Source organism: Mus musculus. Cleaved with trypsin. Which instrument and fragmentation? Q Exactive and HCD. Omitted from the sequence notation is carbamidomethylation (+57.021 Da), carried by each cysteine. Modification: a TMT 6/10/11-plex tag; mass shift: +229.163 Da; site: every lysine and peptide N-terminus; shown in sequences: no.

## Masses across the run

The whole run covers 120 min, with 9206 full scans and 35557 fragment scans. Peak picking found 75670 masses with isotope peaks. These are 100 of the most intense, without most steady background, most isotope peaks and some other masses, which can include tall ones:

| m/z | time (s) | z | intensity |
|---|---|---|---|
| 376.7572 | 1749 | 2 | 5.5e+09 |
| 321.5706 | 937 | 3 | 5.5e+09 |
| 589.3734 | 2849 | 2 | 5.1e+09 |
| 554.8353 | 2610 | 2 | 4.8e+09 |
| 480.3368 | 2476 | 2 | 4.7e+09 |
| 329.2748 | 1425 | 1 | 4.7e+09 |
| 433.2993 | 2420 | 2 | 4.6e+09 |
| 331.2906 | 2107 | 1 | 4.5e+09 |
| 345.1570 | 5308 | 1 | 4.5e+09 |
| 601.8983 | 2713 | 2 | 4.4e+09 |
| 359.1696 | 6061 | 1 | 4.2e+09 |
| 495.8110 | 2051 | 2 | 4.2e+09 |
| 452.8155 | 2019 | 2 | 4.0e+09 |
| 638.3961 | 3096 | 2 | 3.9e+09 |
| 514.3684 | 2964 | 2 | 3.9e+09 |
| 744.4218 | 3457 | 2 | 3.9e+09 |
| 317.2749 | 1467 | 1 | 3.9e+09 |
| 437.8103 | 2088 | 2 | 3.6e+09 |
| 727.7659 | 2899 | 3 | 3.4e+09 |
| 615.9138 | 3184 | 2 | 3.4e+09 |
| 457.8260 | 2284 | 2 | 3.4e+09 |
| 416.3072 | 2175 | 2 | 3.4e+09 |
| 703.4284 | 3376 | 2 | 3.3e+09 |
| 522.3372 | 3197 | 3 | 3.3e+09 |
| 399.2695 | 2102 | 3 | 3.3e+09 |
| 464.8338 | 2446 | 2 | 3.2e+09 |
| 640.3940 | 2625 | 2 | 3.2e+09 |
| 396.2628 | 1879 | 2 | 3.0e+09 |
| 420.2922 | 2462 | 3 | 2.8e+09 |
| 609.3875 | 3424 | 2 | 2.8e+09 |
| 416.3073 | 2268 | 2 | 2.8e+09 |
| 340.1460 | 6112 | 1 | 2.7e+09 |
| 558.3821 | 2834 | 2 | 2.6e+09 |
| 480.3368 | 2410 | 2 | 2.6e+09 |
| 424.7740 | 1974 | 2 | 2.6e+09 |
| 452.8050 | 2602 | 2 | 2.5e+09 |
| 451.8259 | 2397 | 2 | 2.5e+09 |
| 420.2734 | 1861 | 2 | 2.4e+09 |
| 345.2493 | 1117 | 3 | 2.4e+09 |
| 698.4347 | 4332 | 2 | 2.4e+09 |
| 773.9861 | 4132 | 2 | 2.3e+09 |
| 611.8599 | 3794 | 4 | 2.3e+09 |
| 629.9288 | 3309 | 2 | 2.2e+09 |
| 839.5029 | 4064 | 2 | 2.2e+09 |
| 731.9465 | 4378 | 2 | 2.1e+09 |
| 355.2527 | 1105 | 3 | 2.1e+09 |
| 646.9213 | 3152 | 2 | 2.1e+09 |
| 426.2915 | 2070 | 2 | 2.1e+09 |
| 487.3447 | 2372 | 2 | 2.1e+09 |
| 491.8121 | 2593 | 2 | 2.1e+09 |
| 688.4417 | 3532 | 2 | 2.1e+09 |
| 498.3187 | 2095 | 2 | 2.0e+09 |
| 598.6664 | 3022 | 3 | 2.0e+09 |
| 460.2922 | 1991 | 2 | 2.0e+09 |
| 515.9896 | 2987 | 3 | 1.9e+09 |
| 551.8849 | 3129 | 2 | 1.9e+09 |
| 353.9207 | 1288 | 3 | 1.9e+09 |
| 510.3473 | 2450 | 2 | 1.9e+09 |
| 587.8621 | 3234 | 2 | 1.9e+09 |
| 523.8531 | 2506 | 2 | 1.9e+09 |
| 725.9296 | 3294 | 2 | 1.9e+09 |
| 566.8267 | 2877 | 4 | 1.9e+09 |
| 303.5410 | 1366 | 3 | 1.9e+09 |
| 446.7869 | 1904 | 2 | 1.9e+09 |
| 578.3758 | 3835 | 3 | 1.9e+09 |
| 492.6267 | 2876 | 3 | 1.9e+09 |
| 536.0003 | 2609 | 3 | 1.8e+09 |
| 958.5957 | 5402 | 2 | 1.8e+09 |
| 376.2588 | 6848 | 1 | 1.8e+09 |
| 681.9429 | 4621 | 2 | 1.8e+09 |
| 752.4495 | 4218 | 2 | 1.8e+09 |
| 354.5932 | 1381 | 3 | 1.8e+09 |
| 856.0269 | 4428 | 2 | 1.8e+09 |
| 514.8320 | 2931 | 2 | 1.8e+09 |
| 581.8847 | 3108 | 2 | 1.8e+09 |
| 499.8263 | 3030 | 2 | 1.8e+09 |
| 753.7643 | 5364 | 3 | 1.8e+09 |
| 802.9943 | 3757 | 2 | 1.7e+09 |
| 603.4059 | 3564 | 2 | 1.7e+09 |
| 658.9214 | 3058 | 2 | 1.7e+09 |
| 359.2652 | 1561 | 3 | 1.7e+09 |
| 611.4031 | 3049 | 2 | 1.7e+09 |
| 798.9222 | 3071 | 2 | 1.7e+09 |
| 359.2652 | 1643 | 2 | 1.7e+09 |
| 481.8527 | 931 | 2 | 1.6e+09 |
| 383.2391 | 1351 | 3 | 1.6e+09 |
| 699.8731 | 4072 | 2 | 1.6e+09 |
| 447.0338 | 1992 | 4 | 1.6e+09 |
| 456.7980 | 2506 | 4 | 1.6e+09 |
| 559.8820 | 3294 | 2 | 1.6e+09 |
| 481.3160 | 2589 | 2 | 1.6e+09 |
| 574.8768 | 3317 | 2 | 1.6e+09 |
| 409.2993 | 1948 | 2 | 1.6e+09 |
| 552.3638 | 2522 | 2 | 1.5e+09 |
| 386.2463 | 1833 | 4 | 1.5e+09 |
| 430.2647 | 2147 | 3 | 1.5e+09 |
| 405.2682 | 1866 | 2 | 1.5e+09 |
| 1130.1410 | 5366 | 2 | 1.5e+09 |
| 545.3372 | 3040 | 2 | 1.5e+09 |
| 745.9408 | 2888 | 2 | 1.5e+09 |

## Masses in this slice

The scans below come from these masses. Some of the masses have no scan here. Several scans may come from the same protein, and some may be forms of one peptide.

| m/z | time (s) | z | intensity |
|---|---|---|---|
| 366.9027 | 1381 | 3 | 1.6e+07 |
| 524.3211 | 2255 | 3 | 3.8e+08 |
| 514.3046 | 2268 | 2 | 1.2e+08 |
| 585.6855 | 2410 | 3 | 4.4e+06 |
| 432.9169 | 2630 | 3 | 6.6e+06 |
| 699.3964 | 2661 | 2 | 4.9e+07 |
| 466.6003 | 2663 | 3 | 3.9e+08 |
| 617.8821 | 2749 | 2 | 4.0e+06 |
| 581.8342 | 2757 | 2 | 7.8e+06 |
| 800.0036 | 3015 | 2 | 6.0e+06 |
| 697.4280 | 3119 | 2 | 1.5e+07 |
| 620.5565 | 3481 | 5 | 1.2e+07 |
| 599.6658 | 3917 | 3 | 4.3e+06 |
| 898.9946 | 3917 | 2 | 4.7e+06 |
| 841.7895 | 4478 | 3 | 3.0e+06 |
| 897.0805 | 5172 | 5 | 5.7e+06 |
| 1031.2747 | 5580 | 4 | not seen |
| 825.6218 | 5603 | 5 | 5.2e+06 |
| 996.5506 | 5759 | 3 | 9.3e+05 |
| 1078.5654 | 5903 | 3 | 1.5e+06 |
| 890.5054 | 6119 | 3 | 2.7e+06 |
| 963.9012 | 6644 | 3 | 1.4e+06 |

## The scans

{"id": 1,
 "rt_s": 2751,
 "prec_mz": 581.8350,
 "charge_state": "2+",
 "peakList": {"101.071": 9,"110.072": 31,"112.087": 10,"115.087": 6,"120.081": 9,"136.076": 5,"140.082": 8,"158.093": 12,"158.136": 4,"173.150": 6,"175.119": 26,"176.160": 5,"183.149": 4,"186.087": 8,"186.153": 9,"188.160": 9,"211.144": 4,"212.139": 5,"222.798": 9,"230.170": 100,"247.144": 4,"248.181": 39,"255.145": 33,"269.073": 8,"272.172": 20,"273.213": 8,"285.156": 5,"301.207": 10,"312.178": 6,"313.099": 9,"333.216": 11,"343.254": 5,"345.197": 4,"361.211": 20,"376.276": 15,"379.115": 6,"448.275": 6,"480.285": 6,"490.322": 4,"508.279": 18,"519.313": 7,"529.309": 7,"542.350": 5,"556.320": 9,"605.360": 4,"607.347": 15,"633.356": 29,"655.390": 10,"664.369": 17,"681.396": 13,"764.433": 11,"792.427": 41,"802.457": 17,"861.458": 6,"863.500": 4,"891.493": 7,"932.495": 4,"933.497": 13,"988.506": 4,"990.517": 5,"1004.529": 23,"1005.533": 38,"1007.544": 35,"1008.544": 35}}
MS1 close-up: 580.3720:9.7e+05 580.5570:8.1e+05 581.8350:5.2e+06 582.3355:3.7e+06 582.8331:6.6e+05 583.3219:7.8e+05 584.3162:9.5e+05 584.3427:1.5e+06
Peak identities: 101.071 = imm Q, 112.087 = imm R-NH3, 120.081 = imm F, 158.093 = y1-NH3+, 175.119 = y1+, 230.170 = cleaved tag, 255.145 = y2-NH3+, 272.172 = y2+, 285.156 = internal VGQ, 333.216 = a1+, 361.211 = b1+, 480.285 = a2+, 508.279 = b2+, 556.320 = y5+, 607.347 = b3+, 655.390 = y6+, 664.369 = b4+, 764.433 = a5+, 792.427 = b5+, 802.457 = y7+, 863.500 = a6+, 891.493 = b6+
Possible identities:
1. MFVGQVPR (0.99)
From: CUGBP Elav-like family member 1 (Celf1, P28659)

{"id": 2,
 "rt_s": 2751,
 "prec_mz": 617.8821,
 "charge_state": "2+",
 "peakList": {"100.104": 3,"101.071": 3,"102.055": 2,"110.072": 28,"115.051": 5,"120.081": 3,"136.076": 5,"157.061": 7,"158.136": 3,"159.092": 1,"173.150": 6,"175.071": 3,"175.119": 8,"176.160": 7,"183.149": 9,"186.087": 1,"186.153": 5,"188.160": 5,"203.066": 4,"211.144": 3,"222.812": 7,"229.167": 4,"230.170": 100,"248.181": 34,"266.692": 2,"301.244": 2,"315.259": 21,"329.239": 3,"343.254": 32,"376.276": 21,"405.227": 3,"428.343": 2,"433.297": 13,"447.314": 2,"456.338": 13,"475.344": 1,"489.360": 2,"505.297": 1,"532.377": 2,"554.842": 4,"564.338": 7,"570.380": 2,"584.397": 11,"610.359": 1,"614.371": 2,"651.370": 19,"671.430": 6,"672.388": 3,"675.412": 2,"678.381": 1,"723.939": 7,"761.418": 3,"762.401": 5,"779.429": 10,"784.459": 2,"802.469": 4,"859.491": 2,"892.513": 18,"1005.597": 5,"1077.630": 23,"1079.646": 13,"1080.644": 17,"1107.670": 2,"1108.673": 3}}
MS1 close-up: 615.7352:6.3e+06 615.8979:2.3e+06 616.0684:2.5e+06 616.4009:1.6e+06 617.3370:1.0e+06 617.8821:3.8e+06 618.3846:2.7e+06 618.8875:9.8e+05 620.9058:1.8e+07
Peak identities: 101.071 = imm Q, 230.170 = cleaved tag, 315.259 = a1+, 343.254 = b1+, 376.276 = y1+, 428.343 = a2+, 433.297 = y2+, 456.338 = b2+, 564.338 = y3+, 584.397 = b3+, 651.370 = y4+, 671.430 = b4+, 761.418 = y5-H2O+, 762.401 = y5-NH3+, 779.429 = y5+, 784.459 = b5-H2O+, 802.469 = b5+, 859.491 = b6+, 892.513 = y6+
Possible identities:
1. IIQSMGK (0.99)
From: Immunity-related GTPase family M protein 1 (Irgm1, Q60766)

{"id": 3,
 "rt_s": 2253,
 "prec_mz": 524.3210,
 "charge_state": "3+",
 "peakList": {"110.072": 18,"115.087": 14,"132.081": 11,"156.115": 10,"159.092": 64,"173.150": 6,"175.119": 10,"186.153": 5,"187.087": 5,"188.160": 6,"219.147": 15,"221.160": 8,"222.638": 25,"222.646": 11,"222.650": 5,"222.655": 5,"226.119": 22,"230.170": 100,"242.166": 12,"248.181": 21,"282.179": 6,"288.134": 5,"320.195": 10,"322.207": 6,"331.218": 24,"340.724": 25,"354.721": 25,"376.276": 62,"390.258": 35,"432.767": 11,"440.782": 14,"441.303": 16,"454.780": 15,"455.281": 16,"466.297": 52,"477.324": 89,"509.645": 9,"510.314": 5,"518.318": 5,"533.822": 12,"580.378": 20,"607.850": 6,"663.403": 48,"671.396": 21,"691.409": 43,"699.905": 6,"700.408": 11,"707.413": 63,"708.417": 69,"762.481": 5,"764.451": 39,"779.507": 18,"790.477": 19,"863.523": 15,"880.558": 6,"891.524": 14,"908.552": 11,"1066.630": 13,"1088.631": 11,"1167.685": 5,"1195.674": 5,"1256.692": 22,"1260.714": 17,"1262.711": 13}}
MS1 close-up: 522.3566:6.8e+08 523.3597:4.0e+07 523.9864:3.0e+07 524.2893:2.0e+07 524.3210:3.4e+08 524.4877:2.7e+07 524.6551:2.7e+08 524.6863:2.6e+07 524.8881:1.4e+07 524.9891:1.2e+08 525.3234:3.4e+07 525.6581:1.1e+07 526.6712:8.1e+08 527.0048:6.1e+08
Peak identities: 159.092 = imm W, 226.119 = internal PQ, 230.170 = cleaved tag, 242.166 = b2++, 282.179 = b3-NH3++, 288.134 = internal TW, 354.721 = b4++, 376.276 = y1+, 454.780 = b6++, 455.281 = b6++ M+1, 466.297 = b2-NH3+, 477.324 = y2+, 518.318 = p-H2O+++, 580.378 = b3+, 663.403 = y3+, 691.409 = b4-NH3+, 764.451 = y4+, 790.477 = b5-NH3+, 863.523 = y5+, 880.558 = a6+, 891.524 = b6-NH3+, 908.552 = b6+, 1088.631 = y7+, 1167.685 = a8+, 1195.674 = b8+
Possible identities:
1. PRPQVTWTK (0.90)

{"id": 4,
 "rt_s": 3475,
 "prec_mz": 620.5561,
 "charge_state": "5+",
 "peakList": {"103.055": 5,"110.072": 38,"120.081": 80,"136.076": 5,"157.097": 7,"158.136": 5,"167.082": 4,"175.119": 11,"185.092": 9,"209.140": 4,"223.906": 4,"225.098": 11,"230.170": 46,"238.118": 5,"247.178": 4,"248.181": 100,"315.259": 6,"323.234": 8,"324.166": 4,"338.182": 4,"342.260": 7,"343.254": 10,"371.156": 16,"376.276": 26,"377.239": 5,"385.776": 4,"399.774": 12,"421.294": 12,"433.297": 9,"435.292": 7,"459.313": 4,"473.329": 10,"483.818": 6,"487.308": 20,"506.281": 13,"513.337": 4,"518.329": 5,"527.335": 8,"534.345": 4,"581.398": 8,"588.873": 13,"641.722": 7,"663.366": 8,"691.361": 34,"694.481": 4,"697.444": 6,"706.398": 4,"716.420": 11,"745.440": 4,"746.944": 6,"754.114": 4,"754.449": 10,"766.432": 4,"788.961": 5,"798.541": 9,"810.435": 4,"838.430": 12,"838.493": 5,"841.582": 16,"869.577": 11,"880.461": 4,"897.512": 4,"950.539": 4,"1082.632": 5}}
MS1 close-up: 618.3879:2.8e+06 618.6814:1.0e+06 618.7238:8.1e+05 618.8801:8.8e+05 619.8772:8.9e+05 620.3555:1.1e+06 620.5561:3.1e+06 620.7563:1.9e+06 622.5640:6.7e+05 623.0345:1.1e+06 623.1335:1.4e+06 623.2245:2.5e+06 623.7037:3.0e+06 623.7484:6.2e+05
Peak identities: no ion series assigned
Possible identities: no reliable match

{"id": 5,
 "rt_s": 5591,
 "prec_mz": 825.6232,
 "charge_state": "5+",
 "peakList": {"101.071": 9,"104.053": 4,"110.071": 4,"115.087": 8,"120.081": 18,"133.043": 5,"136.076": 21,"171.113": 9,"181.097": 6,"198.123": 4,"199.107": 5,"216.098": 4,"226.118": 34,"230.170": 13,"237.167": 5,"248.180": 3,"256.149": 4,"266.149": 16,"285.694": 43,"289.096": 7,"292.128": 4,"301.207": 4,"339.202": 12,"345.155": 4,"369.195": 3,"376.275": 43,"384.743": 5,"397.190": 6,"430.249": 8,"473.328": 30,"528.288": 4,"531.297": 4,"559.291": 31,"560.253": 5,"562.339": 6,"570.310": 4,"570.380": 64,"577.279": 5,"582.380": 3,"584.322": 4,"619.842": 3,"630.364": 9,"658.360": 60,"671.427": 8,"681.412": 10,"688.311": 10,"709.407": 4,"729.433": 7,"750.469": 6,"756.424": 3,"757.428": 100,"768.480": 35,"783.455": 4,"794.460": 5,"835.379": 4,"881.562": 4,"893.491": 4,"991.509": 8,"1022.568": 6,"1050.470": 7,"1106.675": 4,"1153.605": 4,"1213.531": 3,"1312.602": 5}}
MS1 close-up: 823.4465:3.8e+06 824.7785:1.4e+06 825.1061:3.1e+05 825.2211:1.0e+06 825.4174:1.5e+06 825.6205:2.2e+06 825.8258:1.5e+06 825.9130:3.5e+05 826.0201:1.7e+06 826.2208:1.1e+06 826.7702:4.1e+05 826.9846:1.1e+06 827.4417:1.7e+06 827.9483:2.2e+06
Peak identities: 101.071 = imm Q, 104.053 = imm M, 120.081 = imm F, 133.043 = imm C(cam), 136.076 = imm Y, 171.113 = internal GL, 181.097 = internal PT-H2O, 198.123 = internal PQ-CO, 199.107 = internal PT, 216.098 = internal SQ, 226.118 = internal PQ, 230.170 = cleaved tag, 237.167 = y2++, 266.149 = internal PPA, 285.694 = y3++, 289.096 = internal CQ, 292.128 = internal YQ, 301.207 = b1+, 339.202 = internal PQL, 376.275 = y1+, 384.743 = y5++, 397.190 = internal PPAM, 430.249 = b2+, 473.328 = y2+, 531.297 = a3+, 559.291 = b3+, 560.253 = internal PPAMY, 570.380 = y3+, 630.364 = a4+, 658.360 = b4+, 671.427 = y4+, 688.311 = internal PPAMYQ, 729.433 = a5+, 750.469 = y5-H2O+, 757.428 = b5+, 768.480 = y5+, 881.562 = y6+, 1022.568 = b8+, 1106.675 = y8+, 1153.605 = b9+
Possible identities:
1. AEEVVPPAMYQFSQYVCQQTGLEMPQLPTPPK picked at isotope +2 (0.80)
2. something else (0.20)
From: MICOS complex subunit MIC13 (Micos13, Q8R404), if the peptide is right

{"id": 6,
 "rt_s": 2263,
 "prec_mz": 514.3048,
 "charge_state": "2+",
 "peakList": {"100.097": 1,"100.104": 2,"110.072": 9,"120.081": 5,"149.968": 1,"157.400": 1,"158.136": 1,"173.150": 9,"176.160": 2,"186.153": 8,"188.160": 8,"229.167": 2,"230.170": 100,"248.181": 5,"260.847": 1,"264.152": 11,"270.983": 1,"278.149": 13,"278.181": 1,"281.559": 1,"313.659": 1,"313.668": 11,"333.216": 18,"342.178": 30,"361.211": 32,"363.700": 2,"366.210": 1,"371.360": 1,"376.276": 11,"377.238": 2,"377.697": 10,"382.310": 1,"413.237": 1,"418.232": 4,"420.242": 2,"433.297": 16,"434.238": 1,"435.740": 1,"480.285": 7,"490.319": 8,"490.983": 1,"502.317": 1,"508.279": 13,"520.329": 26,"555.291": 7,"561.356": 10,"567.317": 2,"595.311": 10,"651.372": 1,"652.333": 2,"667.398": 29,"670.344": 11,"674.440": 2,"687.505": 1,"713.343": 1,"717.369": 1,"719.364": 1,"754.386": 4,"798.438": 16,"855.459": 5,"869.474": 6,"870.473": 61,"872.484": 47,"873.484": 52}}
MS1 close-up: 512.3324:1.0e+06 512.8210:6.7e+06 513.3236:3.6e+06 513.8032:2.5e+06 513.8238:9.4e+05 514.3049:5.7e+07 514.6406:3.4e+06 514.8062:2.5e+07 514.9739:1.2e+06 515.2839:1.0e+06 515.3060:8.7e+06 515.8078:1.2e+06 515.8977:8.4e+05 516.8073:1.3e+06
Peak identities: no ion series assigned
Possible identities: not identified
Several fragments fit a peptide of similar m/z: MGHAGAIIAGGK [z=3] - 376.276 = y1+, 418.232 = b2+, 433.297 = y2+, 490.319 = y3+, 555.291 = b3+, 561.356 = y4+, 674.440 = y5+, 754.386 = b6+

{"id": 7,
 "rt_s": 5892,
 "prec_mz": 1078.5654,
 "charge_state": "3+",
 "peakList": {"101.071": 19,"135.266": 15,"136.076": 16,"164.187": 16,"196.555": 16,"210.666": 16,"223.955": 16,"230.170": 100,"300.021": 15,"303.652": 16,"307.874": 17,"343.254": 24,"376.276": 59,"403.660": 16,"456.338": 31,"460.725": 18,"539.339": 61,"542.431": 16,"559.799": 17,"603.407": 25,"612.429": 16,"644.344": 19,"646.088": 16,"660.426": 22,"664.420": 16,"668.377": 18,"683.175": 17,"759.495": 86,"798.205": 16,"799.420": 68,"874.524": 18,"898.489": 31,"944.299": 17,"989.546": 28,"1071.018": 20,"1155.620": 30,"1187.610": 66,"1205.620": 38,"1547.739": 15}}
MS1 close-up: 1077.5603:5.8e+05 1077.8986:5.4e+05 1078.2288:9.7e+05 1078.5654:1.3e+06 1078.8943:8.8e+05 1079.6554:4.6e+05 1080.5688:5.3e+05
Peak identities: 101.071 = imm Q, 136.076 = imm Y, 230.170 = cleaved tag, 343.254 = b1+, 376.276 = y1+, 456.338 = b2+, 539.339 = y2+, 603.407 = b3+, 660.426 = b4+, 668.377 = y3+, 759.495 = b5+, 799.420 = y4+, 874.524 = b6+, 898.489 = y5+, 989.546 = b7+, 1155.620 = y8+, 1187.610 = b9-H2O+, 1205.620 = b9+
Possible identities:
1. LIFGVDDESVQQVAQSMGTVVMEYK picked at isotope +2 (0.98)
From: Immunity-related GTPase family M protein 1 (Irgm1, Q60766)

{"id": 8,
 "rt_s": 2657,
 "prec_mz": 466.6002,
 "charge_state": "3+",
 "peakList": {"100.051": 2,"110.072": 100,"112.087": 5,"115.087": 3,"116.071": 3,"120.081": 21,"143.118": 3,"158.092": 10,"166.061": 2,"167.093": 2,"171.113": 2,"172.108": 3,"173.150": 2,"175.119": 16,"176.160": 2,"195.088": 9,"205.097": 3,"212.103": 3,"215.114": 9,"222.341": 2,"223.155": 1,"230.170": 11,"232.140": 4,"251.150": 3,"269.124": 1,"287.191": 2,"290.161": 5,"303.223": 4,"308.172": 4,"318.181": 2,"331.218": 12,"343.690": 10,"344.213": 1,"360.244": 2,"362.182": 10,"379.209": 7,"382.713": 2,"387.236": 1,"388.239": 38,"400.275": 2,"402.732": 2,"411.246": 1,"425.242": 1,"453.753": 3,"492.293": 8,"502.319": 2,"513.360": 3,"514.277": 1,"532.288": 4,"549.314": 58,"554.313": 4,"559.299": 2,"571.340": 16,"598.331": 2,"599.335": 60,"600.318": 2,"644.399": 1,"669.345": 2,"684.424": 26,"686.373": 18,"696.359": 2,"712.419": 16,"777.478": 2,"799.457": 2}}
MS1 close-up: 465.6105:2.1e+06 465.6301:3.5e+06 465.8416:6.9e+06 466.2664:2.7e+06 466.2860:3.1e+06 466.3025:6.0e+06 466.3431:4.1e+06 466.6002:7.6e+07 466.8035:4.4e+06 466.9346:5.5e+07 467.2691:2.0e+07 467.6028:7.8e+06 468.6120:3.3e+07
Peak identities: 110.072 = imm H, 112.087 = imm R-NH3, 120.081 = imm F, 143.118 = internal GL-CO, 158.092 = y1-NH3+, 167.093 = internal HG-CO, 171.113 = internal GL, 175.119 = y1+, 195.088 = internal HG, 205.097 = internal FG, 212.103 = internal PN, 215.114 = y2-NH3+, 223.155 = internal LH-CO, 230.170 = cleaved tag, 232.140 = y2+, 251.150 = internal LH, 269.124 = internal GPN, 303.223 = a1+, 308.172 = internal LHG, 318.181 = internal GLF, 331.218 = b1+, 343.690 = y6++, 360.244 = a2+, 362.182 = y3-NH3+, 379.209 = y3+, 388.239 = b2+, 425.242 = b6++, 453.753 = b7++, 492.293 = y4+, 532.288 = y5-NH3+, 549.314 = y5+, 571.340 = a4+, 599.335 = b4+, 669.345 = y6-NH3+, 684.424 = a5+, 686.373 = y6+, 712.419 = b5+, 799.457 = y7+
Possible identities:
1. TGPNLHGLFGR (0.99)
From: Cytochrome c, somatic (Cycs, P62897)

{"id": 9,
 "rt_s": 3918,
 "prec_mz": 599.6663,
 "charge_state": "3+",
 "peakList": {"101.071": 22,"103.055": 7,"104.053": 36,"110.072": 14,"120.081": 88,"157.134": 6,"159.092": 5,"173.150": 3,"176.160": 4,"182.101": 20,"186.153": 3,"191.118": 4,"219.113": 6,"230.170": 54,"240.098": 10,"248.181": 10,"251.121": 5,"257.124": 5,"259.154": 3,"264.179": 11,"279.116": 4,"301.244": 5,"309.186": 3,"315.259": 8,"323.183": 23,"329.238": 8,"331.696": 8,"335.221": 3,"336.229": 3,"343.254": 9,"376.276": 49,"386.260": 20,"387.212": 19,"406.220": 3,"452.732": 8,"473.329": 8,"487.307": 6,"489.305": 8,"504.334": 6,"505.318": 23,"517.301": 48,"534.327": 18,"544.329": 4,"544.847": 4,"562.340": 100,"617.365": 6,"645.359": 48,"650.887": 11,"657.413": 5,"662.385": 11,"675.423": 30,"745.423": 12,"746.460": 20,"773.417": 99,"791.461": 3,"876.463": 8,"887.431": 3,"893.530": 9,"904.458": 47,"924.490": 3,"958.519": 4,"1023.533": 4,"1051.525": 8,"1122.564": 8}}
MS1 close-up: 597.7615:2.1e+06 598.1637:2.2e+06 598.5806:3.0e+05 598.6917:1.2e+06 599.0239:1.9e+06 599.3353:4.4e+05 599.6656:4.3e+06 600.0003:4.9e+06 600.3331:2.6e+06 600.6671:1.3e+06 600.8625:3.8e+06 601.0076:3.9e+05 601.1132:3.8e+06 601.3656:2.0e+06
Peak identities: 101.071 = imm Q, 104.053 = imm M, 120.081 = imm F, 191.118 = internal FA-CO, 219.113 = internal FA, 230.170 = cleaved tag, 251.121 = internal MF-CO, 257.124 = internal QQ, 279.116 = internal MF, 301.244 = a1+, 329.238 = b1+, 376.276 = y1+, 386.260 = b2+, 487.307 = y2-H2O+, 489.305 = a3+, 505.318 = y2+, 517.301 = b3+, 544.329 = y3-H2O+, 562.340 = y3+, 617.365 = a4+, 645.359 = b4+, 657.413 = y4-H2O+, 675.423 = y4+, 745.423 = a5+, 746.460 = y5+, 773.417 = b5+, 876.463 = a6+, 887.431 = b6-NH3+, 893.530 = y6+, 904.458 = b6+, 1023.533 = a7+, 1051.525 = b7+, 1122.564 = b8+
Possible identities:
1. VGMQQMFALGEK (0.99)
From: Lysophosphatidic acid phosphatase type 6 (Acp6, Q8BP40)

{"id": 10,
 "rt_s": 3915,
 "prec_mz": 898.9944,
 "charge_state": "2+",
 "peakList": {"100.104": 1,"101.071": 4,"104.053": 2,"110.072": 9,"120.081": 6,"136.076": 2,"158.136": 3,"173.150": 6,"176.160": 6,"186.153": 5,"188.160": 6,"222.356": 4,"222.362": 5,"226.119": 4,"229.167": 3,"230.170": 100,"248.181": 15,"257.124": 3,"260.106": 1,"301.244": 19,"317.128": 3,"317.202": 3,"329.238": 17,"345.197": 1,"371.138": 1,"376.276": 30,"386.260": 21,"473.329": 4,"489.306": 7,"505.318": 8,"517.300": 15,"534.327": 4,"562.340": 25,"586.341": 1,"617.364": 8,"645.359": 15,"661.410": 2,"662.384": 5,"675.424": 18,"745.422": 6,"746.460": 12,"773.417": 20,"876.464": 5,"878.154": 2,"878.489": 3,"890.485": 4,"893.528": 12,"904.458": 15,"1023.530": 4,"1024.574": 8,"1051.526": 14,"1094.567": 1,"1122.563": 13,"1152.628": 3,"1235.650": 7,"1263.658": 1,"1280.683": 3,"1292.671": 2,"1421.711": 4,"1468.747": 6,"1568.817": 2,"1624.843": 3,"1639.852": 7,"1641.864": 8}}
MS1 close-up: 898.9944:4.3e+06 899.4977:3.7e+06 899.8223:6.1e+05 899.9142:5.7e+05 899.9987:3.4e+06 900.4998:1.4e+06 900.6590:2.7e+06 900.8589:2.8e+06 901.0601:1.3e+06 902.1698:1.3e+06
Same neutral mass as scan 9, at another charge and at about the same time. Shared peaks include that scan's b7+, b8+, y1+, y2+, y3+, y4+, y5+ and y6+.
Peak identities: 101.071 = imm Q, 104.053 = imm M, 120.081 = imm F, 230.170 = cleaved tag, 257.124 = internal QQ, 260.106 = internal MQ, 301.244 = a1+, 317.128 = internal GMQ, 329.238 = b1+, 376.276 = y1+, 386.260 = b2+, 489.306 = a3+, 505.318 = y2+, 517.300 = b3+, 562.340 = y3+, 617.364 = a4+, 645.359 = b4+, 675.424 = y4+, 745.422 = a5+, 746.460 = y5+, 773.417 = b5+, 876.464 = a6+, 890.485 = p-NH3++, 893.528 = y6+, 904.458 = b6+, 1023.530 = a7+, 1024.574 = y7+, 1051.526 = b7+, 1094.567 = a8+, 1122.563 = b8+, 1152.628 = y8+, 1235.650 = b9+, 1263.658 = y9-NH3+, 1280.683 = y9+, 1292.671 = b10+, 1421.711 = b11+, 1468.747 = y11+
Possible identities:
1. VGMQQMFALGEK (0.99)
From: Lysophosphatidic acid phosphatase type 6 (Acp6, Q8BP40)

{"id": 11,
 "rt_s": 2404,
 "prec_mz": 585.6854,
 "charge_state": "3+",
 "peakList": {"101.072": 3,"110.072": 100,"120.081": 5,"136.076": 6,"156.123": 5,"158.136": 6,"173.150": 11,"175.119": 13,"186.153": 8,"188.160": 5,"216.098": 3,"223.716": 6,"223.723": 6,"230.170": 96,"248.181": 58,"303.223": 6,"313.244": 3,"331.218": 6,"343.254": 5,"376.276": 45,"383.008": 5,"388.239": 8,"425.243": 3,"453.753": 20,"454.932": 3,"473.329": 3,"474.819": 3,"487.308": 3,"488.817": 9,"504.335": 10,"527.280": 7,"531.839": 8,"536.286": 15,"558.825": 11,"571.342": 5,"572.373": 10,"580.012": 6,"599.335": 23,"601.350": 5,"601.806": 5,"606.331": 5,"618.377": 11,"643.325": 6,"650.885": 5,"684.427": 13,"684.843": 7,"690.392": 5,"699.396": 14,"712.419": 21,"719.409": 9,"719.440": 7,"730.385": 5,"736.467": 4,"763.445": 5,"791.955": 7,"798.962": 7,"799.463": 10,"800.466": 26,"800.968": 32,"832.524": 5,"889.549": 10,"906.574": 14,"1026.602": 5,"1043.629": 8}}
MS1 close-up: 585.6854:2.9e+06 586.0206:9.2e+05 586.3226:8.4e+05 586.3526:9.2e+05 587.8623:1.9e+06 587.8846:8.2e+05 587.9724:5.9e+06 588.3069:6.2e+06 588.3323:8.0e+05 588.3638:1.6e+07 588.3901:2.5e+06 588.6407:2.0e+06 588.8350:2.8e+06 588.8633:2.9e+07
Against scan 8, this peptide measures about 357.26 Da heavier. Shared peaks include scan 8's b1+, b2+, b4+, b5+, b6++ and b7++. Shifted by that mass: scan 8's y3+ to 736.467 (y4+ here), y5+ to 906.574 (y6+ here), y6+ to 1043.629 (y7+ here).
Peak identities: 110.072 = imm H, 120.081 = imm F, 230.170 = cleaved tag, 303.223 = a1+, 331.218 = b1+, 376.276 = y1+, 388.239 = b2+, 425.243 = b6++, 453.753 = b7++, 571.342 = a4+, 572.373 = y3-NH3+, 580.012 = p-NH3+++, 599.335 = b4+, 684.427 = a5+, 690.392 = b11++, 712.419 = b5+, 719.440 = y4-NH3+, 736.467 = y4+, 832.524 = y5-NH3+, 889.549 = y6-NH3+, 906.574 = y6+, 1026.602 = y7-NH3+, 1043.629 = y7+
Possible identities:
1. TGPNLHGLFGRK (0.99)
From: Cytochrome c, somatic (Cycs, P62897)

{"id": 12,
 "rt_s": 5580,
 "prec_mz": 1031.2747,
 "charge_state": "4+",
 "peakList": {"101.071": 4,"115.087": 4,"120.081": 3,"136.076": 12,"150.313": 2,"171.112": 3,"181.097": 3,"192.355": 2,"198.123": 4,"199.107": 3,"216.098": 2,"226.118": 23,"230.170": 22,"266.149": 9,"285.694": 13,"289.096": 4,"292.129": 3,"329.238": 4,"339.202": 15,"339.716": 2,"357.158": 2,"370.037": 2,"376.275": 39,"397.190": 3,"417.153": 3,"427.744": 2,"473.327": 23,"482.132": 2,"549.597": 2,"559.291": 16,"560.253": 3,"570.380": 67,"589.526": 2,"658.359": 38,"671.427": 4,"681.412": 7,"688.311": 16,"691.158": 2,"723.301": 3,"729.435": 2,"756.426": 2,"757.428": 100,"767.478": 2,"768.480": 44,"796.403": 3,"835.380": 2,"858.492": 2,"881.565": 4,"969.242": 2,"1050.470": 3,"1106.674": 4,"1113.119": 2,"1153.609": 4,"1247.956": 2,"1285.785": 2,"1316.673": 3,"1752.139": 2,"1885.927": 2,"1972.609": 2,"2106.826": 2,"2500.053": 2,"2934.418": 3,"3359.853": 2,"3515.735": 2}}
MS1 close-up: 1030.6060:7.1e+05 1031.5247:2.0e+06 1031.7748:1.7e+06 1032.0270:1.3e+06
Peak identities: 101.071 = imm Q, 120.081 = imm F, 136.076 = imm Y, 171.112 = internal GL, 181.097 = internal PT-H2O, 198.123 = internal PQ-CO, 199.107 = internal PT, 216.098 = internal SQ, 226.118 = internal PQ, 230.170 = cleaved tag, 266.149 = internal PPA, 285.694 = y3++, 289.096 = internal CQ, 292.129 = internal YQ, 339.202 = internal PQL, 357.158 = internal MPQ, 376.275 = y1+, 397.190 = internal PPAM, 417.153 = internal CQQ, 473.327 = y2+, 559.291 = b3+, 560.253 = internal PPAMY, 570.380 = y3+, 658.359 = b4+, 671.427 = y4+, 688.311 = internal PPAMYQ, 729.435 = a5+, 757.428 = b5+, 768.480 = y5+, 881.565 = y6+, 1106.674 = y8+, 1153.609 = b9+, 1316.673 = b10+
Possible identities:
1. AEEVVPPAMYQFSQYVCQQTGLEMPQLPTPPK (0.90)
From: MICOS complex subunit MIC13 (Micos13, Q8R404)

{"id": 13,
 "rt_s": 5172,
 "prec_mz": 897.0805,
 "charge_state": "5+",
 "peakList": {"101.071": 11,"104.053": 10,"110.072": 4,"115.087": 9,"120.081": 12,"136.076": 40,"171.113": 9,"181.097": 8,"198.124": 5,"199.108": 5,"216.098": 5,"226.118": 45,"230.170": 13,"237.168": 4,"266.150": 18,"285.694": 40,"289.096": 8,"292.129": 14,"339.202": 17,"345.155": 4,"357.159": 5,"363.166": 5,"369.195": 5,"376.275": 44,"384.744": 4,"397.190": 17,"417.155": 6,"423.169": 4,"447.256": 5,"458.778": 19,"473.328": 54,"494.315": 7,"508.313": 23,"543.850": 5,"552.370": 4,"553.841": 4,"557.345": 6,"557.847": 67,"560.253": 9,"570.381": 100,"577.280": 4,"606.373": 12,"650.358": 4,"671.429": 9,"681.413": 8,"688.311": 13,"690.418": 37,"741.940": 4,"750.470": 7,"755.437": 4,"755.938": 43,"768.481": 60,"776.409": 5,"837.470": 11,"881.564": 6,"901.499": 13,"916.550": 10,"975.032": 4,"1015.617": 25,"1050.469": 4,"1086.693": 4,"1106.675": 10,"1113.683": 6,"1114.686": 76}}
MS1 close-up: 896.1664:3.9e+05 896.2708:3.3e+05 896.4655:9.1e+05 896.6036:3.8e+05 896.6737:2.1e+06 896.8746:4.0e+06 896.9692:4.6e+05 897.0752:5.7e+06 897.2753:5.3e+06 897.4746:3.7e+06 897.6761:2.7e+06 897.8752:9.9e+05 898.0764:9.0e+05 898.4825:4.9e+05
Peak identities: 101.071 = imm Q, 104.053 = imm M, 120.081 = imm F, 136.076 = imm Y, 171.113 = internal GL, 181.097 = internal PT-H2O, 198.124 = internal PQ-CO, 199.108 = internal PT, 216.098 = internal SQ, 226.118 = internal PQ, 230.170 = cleaved tag, 237.168 = y2++, 266.150 = internal PPA, 285.694 = y3++, 289.096 = internal CQ, 292.129 = internal YQ, 339.202 = internal PQL, 345.155 = internal QFS-H2O, 357.159 = internal MPQ, 363.166 = internal QFS, 376.275 = y1+, 384.744 = y5++, 397.190 = internal PPAM, 417.155 = internal CQQ, 423.169 = internal MYQ, 458.778 = b4++, 473.328 = y2+, 508.313 = b5++, 552.370 = y3-H2O+, 553.841 = y8++, 557.847 = b6++, 560.253 = internal PPAMY, 570.381 = y3+, 606.373 = b7++, 671.429 = y4+, 681.413 = b9-H2O++, 688.311 = internal PPAMYQ, 690.418 = b9++, 750.470 = y5-H2O+, 755.938 = b10++, 768.481 = y5+, 837.470 = b11++, 881.564 = y6+, 901.499 = b12++, 916.550 = b4+, 975.032 = b13++, 1015.617 = b5+, 1086.693 = a6+, 1106.675 = y8+, 1114.686 = b6+
Possible identities:
1. KAEEVVPPAMYQFSQYVCQQTGLEMPQLPTPPK picked at isotope +2 (0.95)
From: MICOS complex subunit MIC13 (Micos13, Q8R404)

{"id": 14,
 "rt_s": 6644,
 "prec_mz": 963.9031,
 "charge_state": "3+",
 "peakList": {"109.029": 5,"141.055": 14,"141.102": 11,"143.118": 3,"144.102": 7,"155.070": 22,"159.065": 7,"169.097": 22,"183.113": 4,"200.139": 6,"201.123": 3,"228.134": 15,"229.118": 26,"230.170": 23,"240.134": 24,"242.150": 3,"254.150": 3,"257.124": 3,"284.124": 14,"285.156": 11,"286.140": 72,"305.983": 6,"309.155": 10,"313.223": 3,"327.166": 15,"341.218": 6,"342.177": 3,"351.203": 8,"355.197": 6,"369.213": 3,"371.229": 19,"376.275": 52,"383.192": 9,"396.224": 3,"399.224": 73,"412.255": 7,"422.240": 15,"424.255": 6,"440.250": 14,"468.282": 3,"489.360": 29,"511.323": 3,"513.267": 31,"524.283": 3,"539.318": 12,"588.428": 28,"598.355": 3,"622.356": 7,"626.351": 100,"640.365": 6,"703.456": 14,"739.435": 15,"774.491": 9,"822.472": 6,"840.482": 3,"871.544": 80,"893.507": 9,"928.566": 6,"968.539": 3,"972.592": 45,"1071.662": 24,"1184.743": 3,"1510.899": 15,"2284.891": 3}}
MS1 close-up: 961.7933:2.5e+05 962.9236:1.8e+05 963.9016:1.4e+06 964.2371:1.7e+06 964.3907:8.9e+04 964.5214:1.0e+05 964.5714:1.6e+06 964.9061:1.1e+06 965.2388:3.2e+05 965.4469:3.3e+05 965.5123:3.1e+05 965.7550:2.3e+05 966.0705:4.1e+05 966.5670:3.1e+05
Peak identities: no ion series assigned
Possible identities: unidentified

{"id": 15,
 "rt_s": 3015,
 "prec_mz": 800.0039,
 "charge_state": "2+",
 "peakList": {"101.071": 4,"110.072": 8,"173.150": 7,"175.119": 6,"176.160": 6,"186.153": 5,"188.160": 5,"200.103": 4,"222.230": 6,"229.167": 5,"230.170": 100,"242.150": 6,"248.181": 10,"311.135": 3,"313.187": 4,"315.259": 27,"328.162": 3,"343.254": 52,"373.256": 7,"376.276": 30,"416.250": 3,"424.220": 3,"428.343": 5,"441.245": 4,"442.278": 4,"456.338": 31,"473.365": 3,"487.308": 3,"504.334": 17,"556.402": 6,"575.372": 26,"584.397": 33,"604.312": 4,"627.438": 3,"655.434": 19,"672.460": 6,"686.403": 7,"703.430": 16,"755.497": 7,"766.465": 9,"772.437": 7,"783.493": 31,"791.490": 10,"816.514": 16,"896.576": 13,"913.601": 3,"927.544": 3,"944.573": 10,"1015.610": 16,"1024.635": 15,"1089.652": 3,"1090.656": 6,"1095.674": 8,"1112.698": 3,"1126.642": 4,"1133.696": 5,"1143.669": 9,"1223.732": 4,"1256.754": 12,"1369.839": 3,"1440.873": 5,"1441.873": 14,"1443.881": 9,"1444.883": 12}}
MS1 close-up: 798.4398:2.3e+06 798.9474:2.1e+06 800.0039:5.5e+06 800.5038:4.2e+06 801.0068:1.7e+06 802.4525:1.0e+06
Peak identities: 101.071 = imm Q, 200.103 = internal QA, 230.170 = cleaved tag, 242.150 = internal LQ, 313.187 = internal LQA, 315.259 = a1+, 328.162 = internal QAQ, 343.254 = b1+, 376.276 = y1+, 428.343 = a2+, 441.245 = internal LQAQ, 456.338 = b2+, 487.308 = y2-NH3+, 504.334 = y2+, 556.402 = a3+, 575.372 = y3+, 584.397 = b3+, 627.438 = a4+, 655.434 = b4+, 686.403 = y4-NH3+, 703.430 = y4+, 755.497 = a5+, 766.465 = b5-NH3+, 783.493 = b5+, 791.490 = p-NH3++, 816.514 = y5+, 896.576 = b6+, 927.544 = y6-NH3+, 944.573 = y6+, 1015.610 = y7+, 1024.635 = b7+, 1095.674 = b8+, 1126.642 = y8-NH3+, 1143.669 = y8+, 1223.732 = b9+, 1256.754 = y9+
Possible identities:
1. LLQAQLQAQK (0.99)
From: Pre-B-cell leukemia transcription factor-interacting protein 1 (Pbxip1, Q3TVI8)

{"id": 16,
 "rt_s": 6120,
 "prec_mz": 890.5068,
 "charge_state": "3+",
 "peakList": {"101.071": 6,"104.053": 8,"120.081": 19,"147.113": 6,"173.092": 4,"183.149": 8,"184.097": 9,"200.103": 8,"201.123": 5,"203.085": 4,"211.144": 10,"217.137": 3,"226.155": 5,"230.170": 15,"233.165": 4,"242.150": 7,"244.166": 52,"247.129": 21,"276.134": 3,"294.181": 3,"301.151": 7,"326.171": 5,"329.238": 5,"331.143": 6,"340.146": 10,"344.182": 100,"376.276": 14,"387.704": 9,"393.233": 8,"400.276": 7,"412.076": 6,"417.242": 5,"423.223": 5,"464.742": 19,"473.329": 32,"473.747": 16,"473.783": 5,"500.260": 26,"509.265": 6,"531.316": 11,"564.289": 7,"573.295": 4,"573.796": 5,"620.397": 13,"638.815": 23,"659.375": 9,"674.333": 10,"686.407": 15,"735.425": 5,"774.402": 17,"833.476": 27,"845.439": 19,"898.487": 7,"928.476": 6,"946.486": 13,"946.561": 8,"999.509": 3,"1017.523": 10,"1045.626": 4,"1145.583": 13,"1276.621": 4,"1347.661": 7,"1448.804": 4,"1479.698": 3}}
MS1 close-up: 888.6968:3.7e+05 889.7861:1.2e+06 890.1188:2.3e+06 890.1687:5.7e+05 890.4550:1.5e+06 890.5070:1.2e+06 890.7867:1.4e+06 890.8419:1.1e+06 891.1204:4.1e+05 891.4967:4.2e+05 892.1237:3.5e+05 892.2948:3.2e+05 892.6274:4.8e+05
Peak identities: 120.081 = imm F, 230.170 = cleaved tag, 294.181 = internal PPV, 326.171 = internal LDP, 376.276 = y1+, 393.233 = b1+, 473.329 = y2+, 620.397 = y3+, 686.407 = b4+, 735.425 = y4+, 833.476 = b5+, 898.487 = y5+, 946.561 = b6+, 1045.626 = b7+
Possible identities:
1. YPPVFLVSSLDPLLYDFPK picked at isotope +1 (0.99)
From: Immunity-related GTPase family M protein 1 (Irgm1, Q60766)

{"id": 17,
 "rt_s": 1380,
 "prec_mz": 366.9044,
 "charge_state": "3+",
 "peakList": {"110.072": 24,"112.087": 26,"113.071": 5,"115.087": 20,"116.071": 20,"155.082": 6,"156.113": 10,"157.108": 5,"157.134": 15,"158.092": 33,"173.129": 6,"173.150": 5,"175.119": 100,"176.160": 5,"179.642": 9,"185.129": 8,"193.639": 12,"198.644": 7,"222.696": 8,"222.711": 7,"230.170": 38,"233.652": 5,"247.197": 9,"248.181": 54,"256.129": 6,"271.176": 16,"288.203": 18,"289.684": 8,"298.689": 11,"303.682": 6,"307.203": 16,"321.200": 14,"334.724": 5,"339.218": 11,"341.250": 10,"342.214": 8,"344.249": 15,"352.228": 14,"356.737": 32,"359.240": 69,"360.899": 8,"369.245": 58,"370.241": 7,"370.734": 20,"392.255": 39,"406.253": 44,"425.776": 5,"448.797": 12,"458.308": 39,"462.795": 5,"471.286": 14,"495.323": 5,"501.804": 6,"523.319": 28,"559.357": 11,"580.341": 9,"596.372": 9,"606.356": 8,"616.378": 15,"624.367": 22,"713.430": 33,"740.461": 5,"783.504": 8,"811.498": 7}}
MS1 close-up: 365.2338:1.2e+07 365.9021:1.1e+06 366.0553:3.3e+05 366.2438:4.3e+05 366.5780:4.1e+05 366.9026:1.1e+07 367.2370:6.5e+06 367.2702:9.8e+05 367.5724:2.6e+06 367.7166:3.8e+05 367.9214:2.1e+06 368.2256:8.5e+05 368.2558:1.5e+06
Peak identities: 112.087 = imm R-NH3, 157.108 = y1-H2O+, 158.092 = y1-NH3+, 175.119 = y1+, 193.639 = b1++, 230.170 = cleaved tag, 271.176 = y2-NH3+, 288.203 = y2+, 298.689 = b3-NH3++, 307.203 = b3++, 360.899 = p-H2O+++, 406.253 = b5++, 462.795 = b6++, 596.372 = b3-NH3+, 713.430 = y6+, 783.504 = a5+, 811.498 = b5+
Possible identities:
1. RLNPTLR (0.35)
2. something else (0.65)
From: Integrin alpha-9 (Itga9, B8JK39), if the peptide is right

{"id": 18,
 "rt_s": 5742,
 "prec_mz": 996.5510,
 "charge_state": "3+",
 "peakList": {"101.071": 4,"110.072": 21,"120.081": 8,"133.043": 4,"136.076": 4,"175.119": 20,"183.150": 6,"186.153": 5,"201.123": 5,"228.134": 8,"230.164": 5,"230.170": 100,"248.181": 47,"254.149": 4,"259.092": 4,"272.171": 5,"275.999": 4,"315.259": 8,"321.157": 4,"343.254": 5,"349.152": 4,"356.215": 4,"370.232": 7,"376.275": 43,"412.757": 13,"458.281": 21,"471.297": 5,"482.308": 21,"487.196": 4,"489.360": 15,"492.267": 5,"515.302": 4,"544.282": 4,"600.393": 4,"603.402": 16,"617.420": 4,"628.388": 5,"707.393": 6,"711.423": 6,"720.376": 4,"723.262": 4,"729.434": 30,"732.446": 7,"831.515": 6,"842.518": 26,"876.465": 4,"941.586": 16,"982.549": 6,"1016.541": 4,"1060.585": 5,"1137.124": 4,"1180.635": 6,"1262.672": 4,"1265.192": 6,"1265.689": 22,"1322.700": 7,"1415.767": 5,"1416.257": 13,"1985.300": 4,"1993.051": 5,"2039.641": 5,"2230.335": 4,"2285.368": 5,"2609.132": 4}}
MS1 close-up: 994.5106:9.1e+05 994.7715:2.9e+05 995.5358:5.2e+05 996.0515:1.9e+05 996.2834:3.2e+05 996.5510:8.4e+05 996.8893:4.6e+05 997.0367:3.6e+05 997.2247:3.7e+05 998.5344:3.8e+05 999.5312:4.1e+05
Peak identities: 101.071 = imm Q, 136.076 = imm Y, 175.119 = y1+, 230.170 = cleaved tag, 272.171 = y2+, 315.259 = a1+, 343.254 = b1+, 370.232 = y6++, 458.281 = b2+, 482.308 = y4+, 515.302 = b3+, 600.393 = a4+, 628.388 = b4+, 711.423 = b5-H2O+, 729.434 = b5+, 842.518 = b6+, 941.586 = b7+, 1265.192 = y22++, 1265.689 = y22++ M+1, 1322.700 = y23++
Possible identities:
1. IDGITIVQSLAIMEYLEETRPIPR picked at isotope +1 (0.50)
2. IDGITIVQ(+0.98)SLAIMEYLEETRPIPR (0.30)
3. something else (0.20)
A deamidated peptide is hard to tell from a heavier isotope of the unmodified one.
From: Maleylacetoacetate isomerase (Gstz1, Q9WVL0), if the peptide is right

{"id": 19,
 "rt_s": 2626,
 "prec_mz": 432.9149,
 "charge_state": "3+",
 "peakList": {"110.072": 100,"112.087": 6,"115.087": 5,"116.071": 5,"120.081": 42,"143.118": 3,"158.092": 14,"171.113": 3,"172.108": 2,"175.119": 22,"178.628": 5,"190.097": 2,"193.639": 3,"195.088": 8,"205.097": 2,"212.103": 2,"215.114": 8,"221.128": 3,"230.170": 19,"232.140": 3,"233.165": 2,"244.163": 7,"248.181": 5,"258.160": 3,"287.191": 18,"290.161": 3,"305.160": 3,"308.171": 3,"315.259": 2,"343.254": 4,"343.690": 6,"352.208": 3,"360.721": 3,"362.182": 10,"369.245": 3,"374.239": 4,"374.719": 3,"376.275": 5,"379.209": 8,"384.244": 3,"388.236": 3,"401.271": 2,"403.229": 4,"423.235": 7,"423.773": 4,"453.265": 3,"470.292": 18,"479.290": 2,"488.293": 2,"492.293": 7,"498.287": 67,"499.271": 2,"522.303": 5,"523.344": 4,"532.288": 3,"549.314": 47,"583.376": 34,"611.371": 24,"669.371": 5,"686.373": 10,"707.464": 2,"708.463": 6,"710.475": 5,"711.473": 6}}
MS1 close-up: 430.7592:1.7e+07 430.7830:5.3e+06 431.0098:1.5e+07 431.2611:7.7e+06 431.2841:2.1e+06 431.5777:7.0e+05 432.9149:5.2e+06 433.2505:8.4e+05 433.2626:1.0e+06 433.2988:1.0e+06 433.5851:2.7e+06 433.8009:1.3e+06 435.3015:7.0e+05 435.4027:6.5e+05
Compared with scan 8, the neutral mass is about 101.06 Da lighter. Shared peaks include scan 8's y1+, y2+, y3+, y4+, y5+, y6+ and y6++. Moved by the same mass, divided by the ion's charge: scan 8's b2+ to 287.191 (b1+ here), b4+ to 498.287 (b3+ here), b5+ to 611.371 (b4+ here), b6++ to 374.719 (b5++ here), b7++ to 403.229 (b6++ here).
Peak identities: 110.072 = imm H, 112.087 = imm R-NH3, 120.081 = imm F, 143.118 = internal GL-CO, 158.092 = y1-NH3+, 171.113 = internal GL, 175.119 = y1+, 195.088 = internal HG, 205.097 = internal FG, 212.103 = internal PN, 215.114 = y2-NH3+, 230.170 = cleaved tag, 232.140 = y2+, 287.191 = b1+, 308.171 = internal LHG, 343.690 = y6++, 362.182 = y3-NH3+, 374.719 = b5++, 379.209 = y3+, 384.244 = b2+, 403.229 = b6++, 470.292 = a3+, 492.293 = y4+, 498.287 = b3+, 532.288 = y5-NH3+, 549.314 = y5+, 583.376 = a4+, 611.371 = b4+, 686.373 = y6+
Possible identities:
1. GPNLHGLFGR (0.99)
From: Cytochrome c, somatic (Cycs, P62897)

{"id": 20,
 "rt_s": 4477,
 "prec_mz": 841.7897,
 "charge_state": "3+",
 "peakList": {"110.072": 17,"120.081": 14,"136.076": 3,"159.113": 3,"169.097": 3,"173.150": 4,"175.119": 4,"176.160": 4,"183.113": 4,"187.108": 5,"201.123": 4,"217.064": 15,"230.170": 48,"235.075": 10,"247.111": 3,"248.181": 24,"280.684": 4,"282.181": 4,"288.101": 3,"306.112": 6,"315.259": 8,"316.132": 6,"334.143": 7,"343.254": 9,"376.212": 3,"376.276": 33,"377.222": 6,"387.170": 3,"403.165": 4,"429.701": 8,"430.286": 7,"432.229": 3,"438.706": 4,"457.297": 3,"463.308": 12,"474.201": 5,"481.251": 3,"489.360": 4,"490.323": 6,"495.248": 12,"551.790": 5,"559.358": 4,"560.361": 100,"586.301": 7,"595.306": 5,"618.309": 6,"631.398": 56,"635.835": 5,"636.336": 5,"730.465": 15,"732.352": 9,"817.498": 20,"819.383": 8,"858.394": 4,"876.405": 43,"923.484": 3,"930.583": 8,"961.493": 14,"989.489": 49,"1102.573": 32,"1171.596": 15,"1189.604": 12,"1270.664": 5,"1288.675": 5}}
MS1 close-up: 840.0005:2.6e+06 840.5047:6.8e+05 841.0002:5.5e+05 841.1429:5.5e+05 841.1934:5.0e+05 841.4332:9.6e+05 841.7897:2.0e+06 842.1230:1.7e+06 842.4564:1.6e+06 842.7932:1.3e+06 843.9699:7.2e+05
Peak identities: 159.113 = internal SV-CO, 169.097 = internal AP, 183.113 = internal IS-H2O, 187.108 = internal SV, 201.123 = internal IS, 217.064 = internal M(+15.99)S-H2O, 230.170 = cleaved tag, 235.075 = internal M(+15.99)S, 247.111 = internal VM(+15.99), 280.684 = y3++, 288.101 = internal M(+15.99)SA-H2O, 306.112 = internal M(+15.99)SA, 316.132 = internal SVM(+15.99)-H2O, 334.143 = internal SVM(+15.99), 376.276 = y1+, 432.229 = b2+, 463.308 = y2+, 560.361 = y3+, 618.309 = b3+, 631.398 = y4+, 730.465 = y5+, 732.352 = b4+, 817.498 = y6+, 819.383 = b5+, 858.394 = b6-H2O+, 876.405 = b6+, 930.583 = y7+, 961.493 = a7+, 989.489 = b7+, 1102.573 = b8+, 1171.596 = b9-H2O+, 1189.604 = b9+, 1270.664 = b10-H2O+, 1288.675 = b10+
Possible identities:
1. DSWNSGIISVM(+15.99)SALSVAPSK (0.99)
From: MICOS complex subunit MIC13 (Micos13, Q8R404)

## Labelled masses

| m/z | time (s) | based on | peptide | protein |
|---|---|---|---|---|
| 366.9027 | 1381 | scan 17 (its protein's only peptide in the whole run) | RLNPTLR (only a guess) | Itga9, if the peptide is right (rests on one peptide) |
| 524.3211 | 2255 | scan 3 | PRPQVTWTK | - |
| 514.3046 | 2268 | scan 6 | unknown | - |
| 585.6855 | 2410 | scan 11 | TGPNLHGLFGRK | Cycs |
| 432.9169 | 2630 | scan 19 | GPNLHGLFGR | Cycs |
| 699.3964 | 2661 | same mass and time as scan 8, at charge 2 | TGPNLHGLFGR | Cycs |
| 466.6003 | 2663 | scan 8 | TGPNLHGLFGR | Cycs |
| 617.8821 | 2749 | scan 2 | IIQSMGK | Irgm1 |
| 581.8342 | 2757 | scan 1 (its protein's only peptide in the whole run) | MFVGQVPR | Celf1 (rests on one peptide) |
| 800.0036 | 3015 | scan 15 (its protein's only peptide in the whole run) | LLQAQLQAQK | Pbxip1 (rests on one peptide) |
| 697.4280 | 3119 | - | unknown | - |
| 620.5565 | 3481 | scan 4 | unknown | - |
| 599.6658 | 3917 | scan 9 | VGMQQMFALGEK | Acp6 |
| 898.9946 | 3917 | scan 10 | VGMQQMFALGEK | Acp6 |
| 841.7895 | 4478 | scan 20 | DSWNSGIISVM(+15.99)SALSVAPSK | Micos13 |
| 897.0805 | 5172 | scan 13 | KAEEVVPPAMYQFSQYVCQQTGLEMPQLPTPPK picked at isotope +2 | Micos13 |
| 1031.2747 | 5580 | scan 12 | AEEVVPPAMYQFSQYVCQQTGLEMPQLPTPPK | Micos13 |
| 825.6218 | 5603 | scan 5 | AEEVVPPAMYQFSQYVCQQTGLEMPQLPTPPK picked at isotope +2 (uncertain) | Micos13, if the peptide is right |
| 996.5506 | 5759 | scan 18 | IDGITIVQSLAIMEYLEETRPIPR picked at isotope +1 (uncertain) | Gstz1, if the peptide is right |
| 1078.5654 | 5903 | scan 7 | LIFGVDDESVQQVAQSMGTVVMEYK picked at isotope +2 | Irgm1 |
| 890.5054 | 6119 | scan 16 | YPPVFLVSSLDPLLYDFPK picked at isotope +1 | Irgm1 |
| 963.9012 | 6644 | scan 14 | unknown | - |

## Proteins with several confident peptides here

- Scans 2, 7 and 16: 3 peptides of Immunity-related GTPase family M protein 1 (Irgm1, Q60766). These scans cover residues 177-183, 225-243 and 309-333 of its 409 residues.
- Scans 8, 11 and 19: 3 peptides of Cytochrome c, somatic (Cycs, P62897). These scans cover residues 29-40 of its 105 residues.
- Scans 12, 13 and 20: 3 peptides of MICOS complex subunit MIC13 (Micos13, Q8R404). These scans cover residues 43-75 and 83-102 of its 119 residues. Scan 5 may belong here too.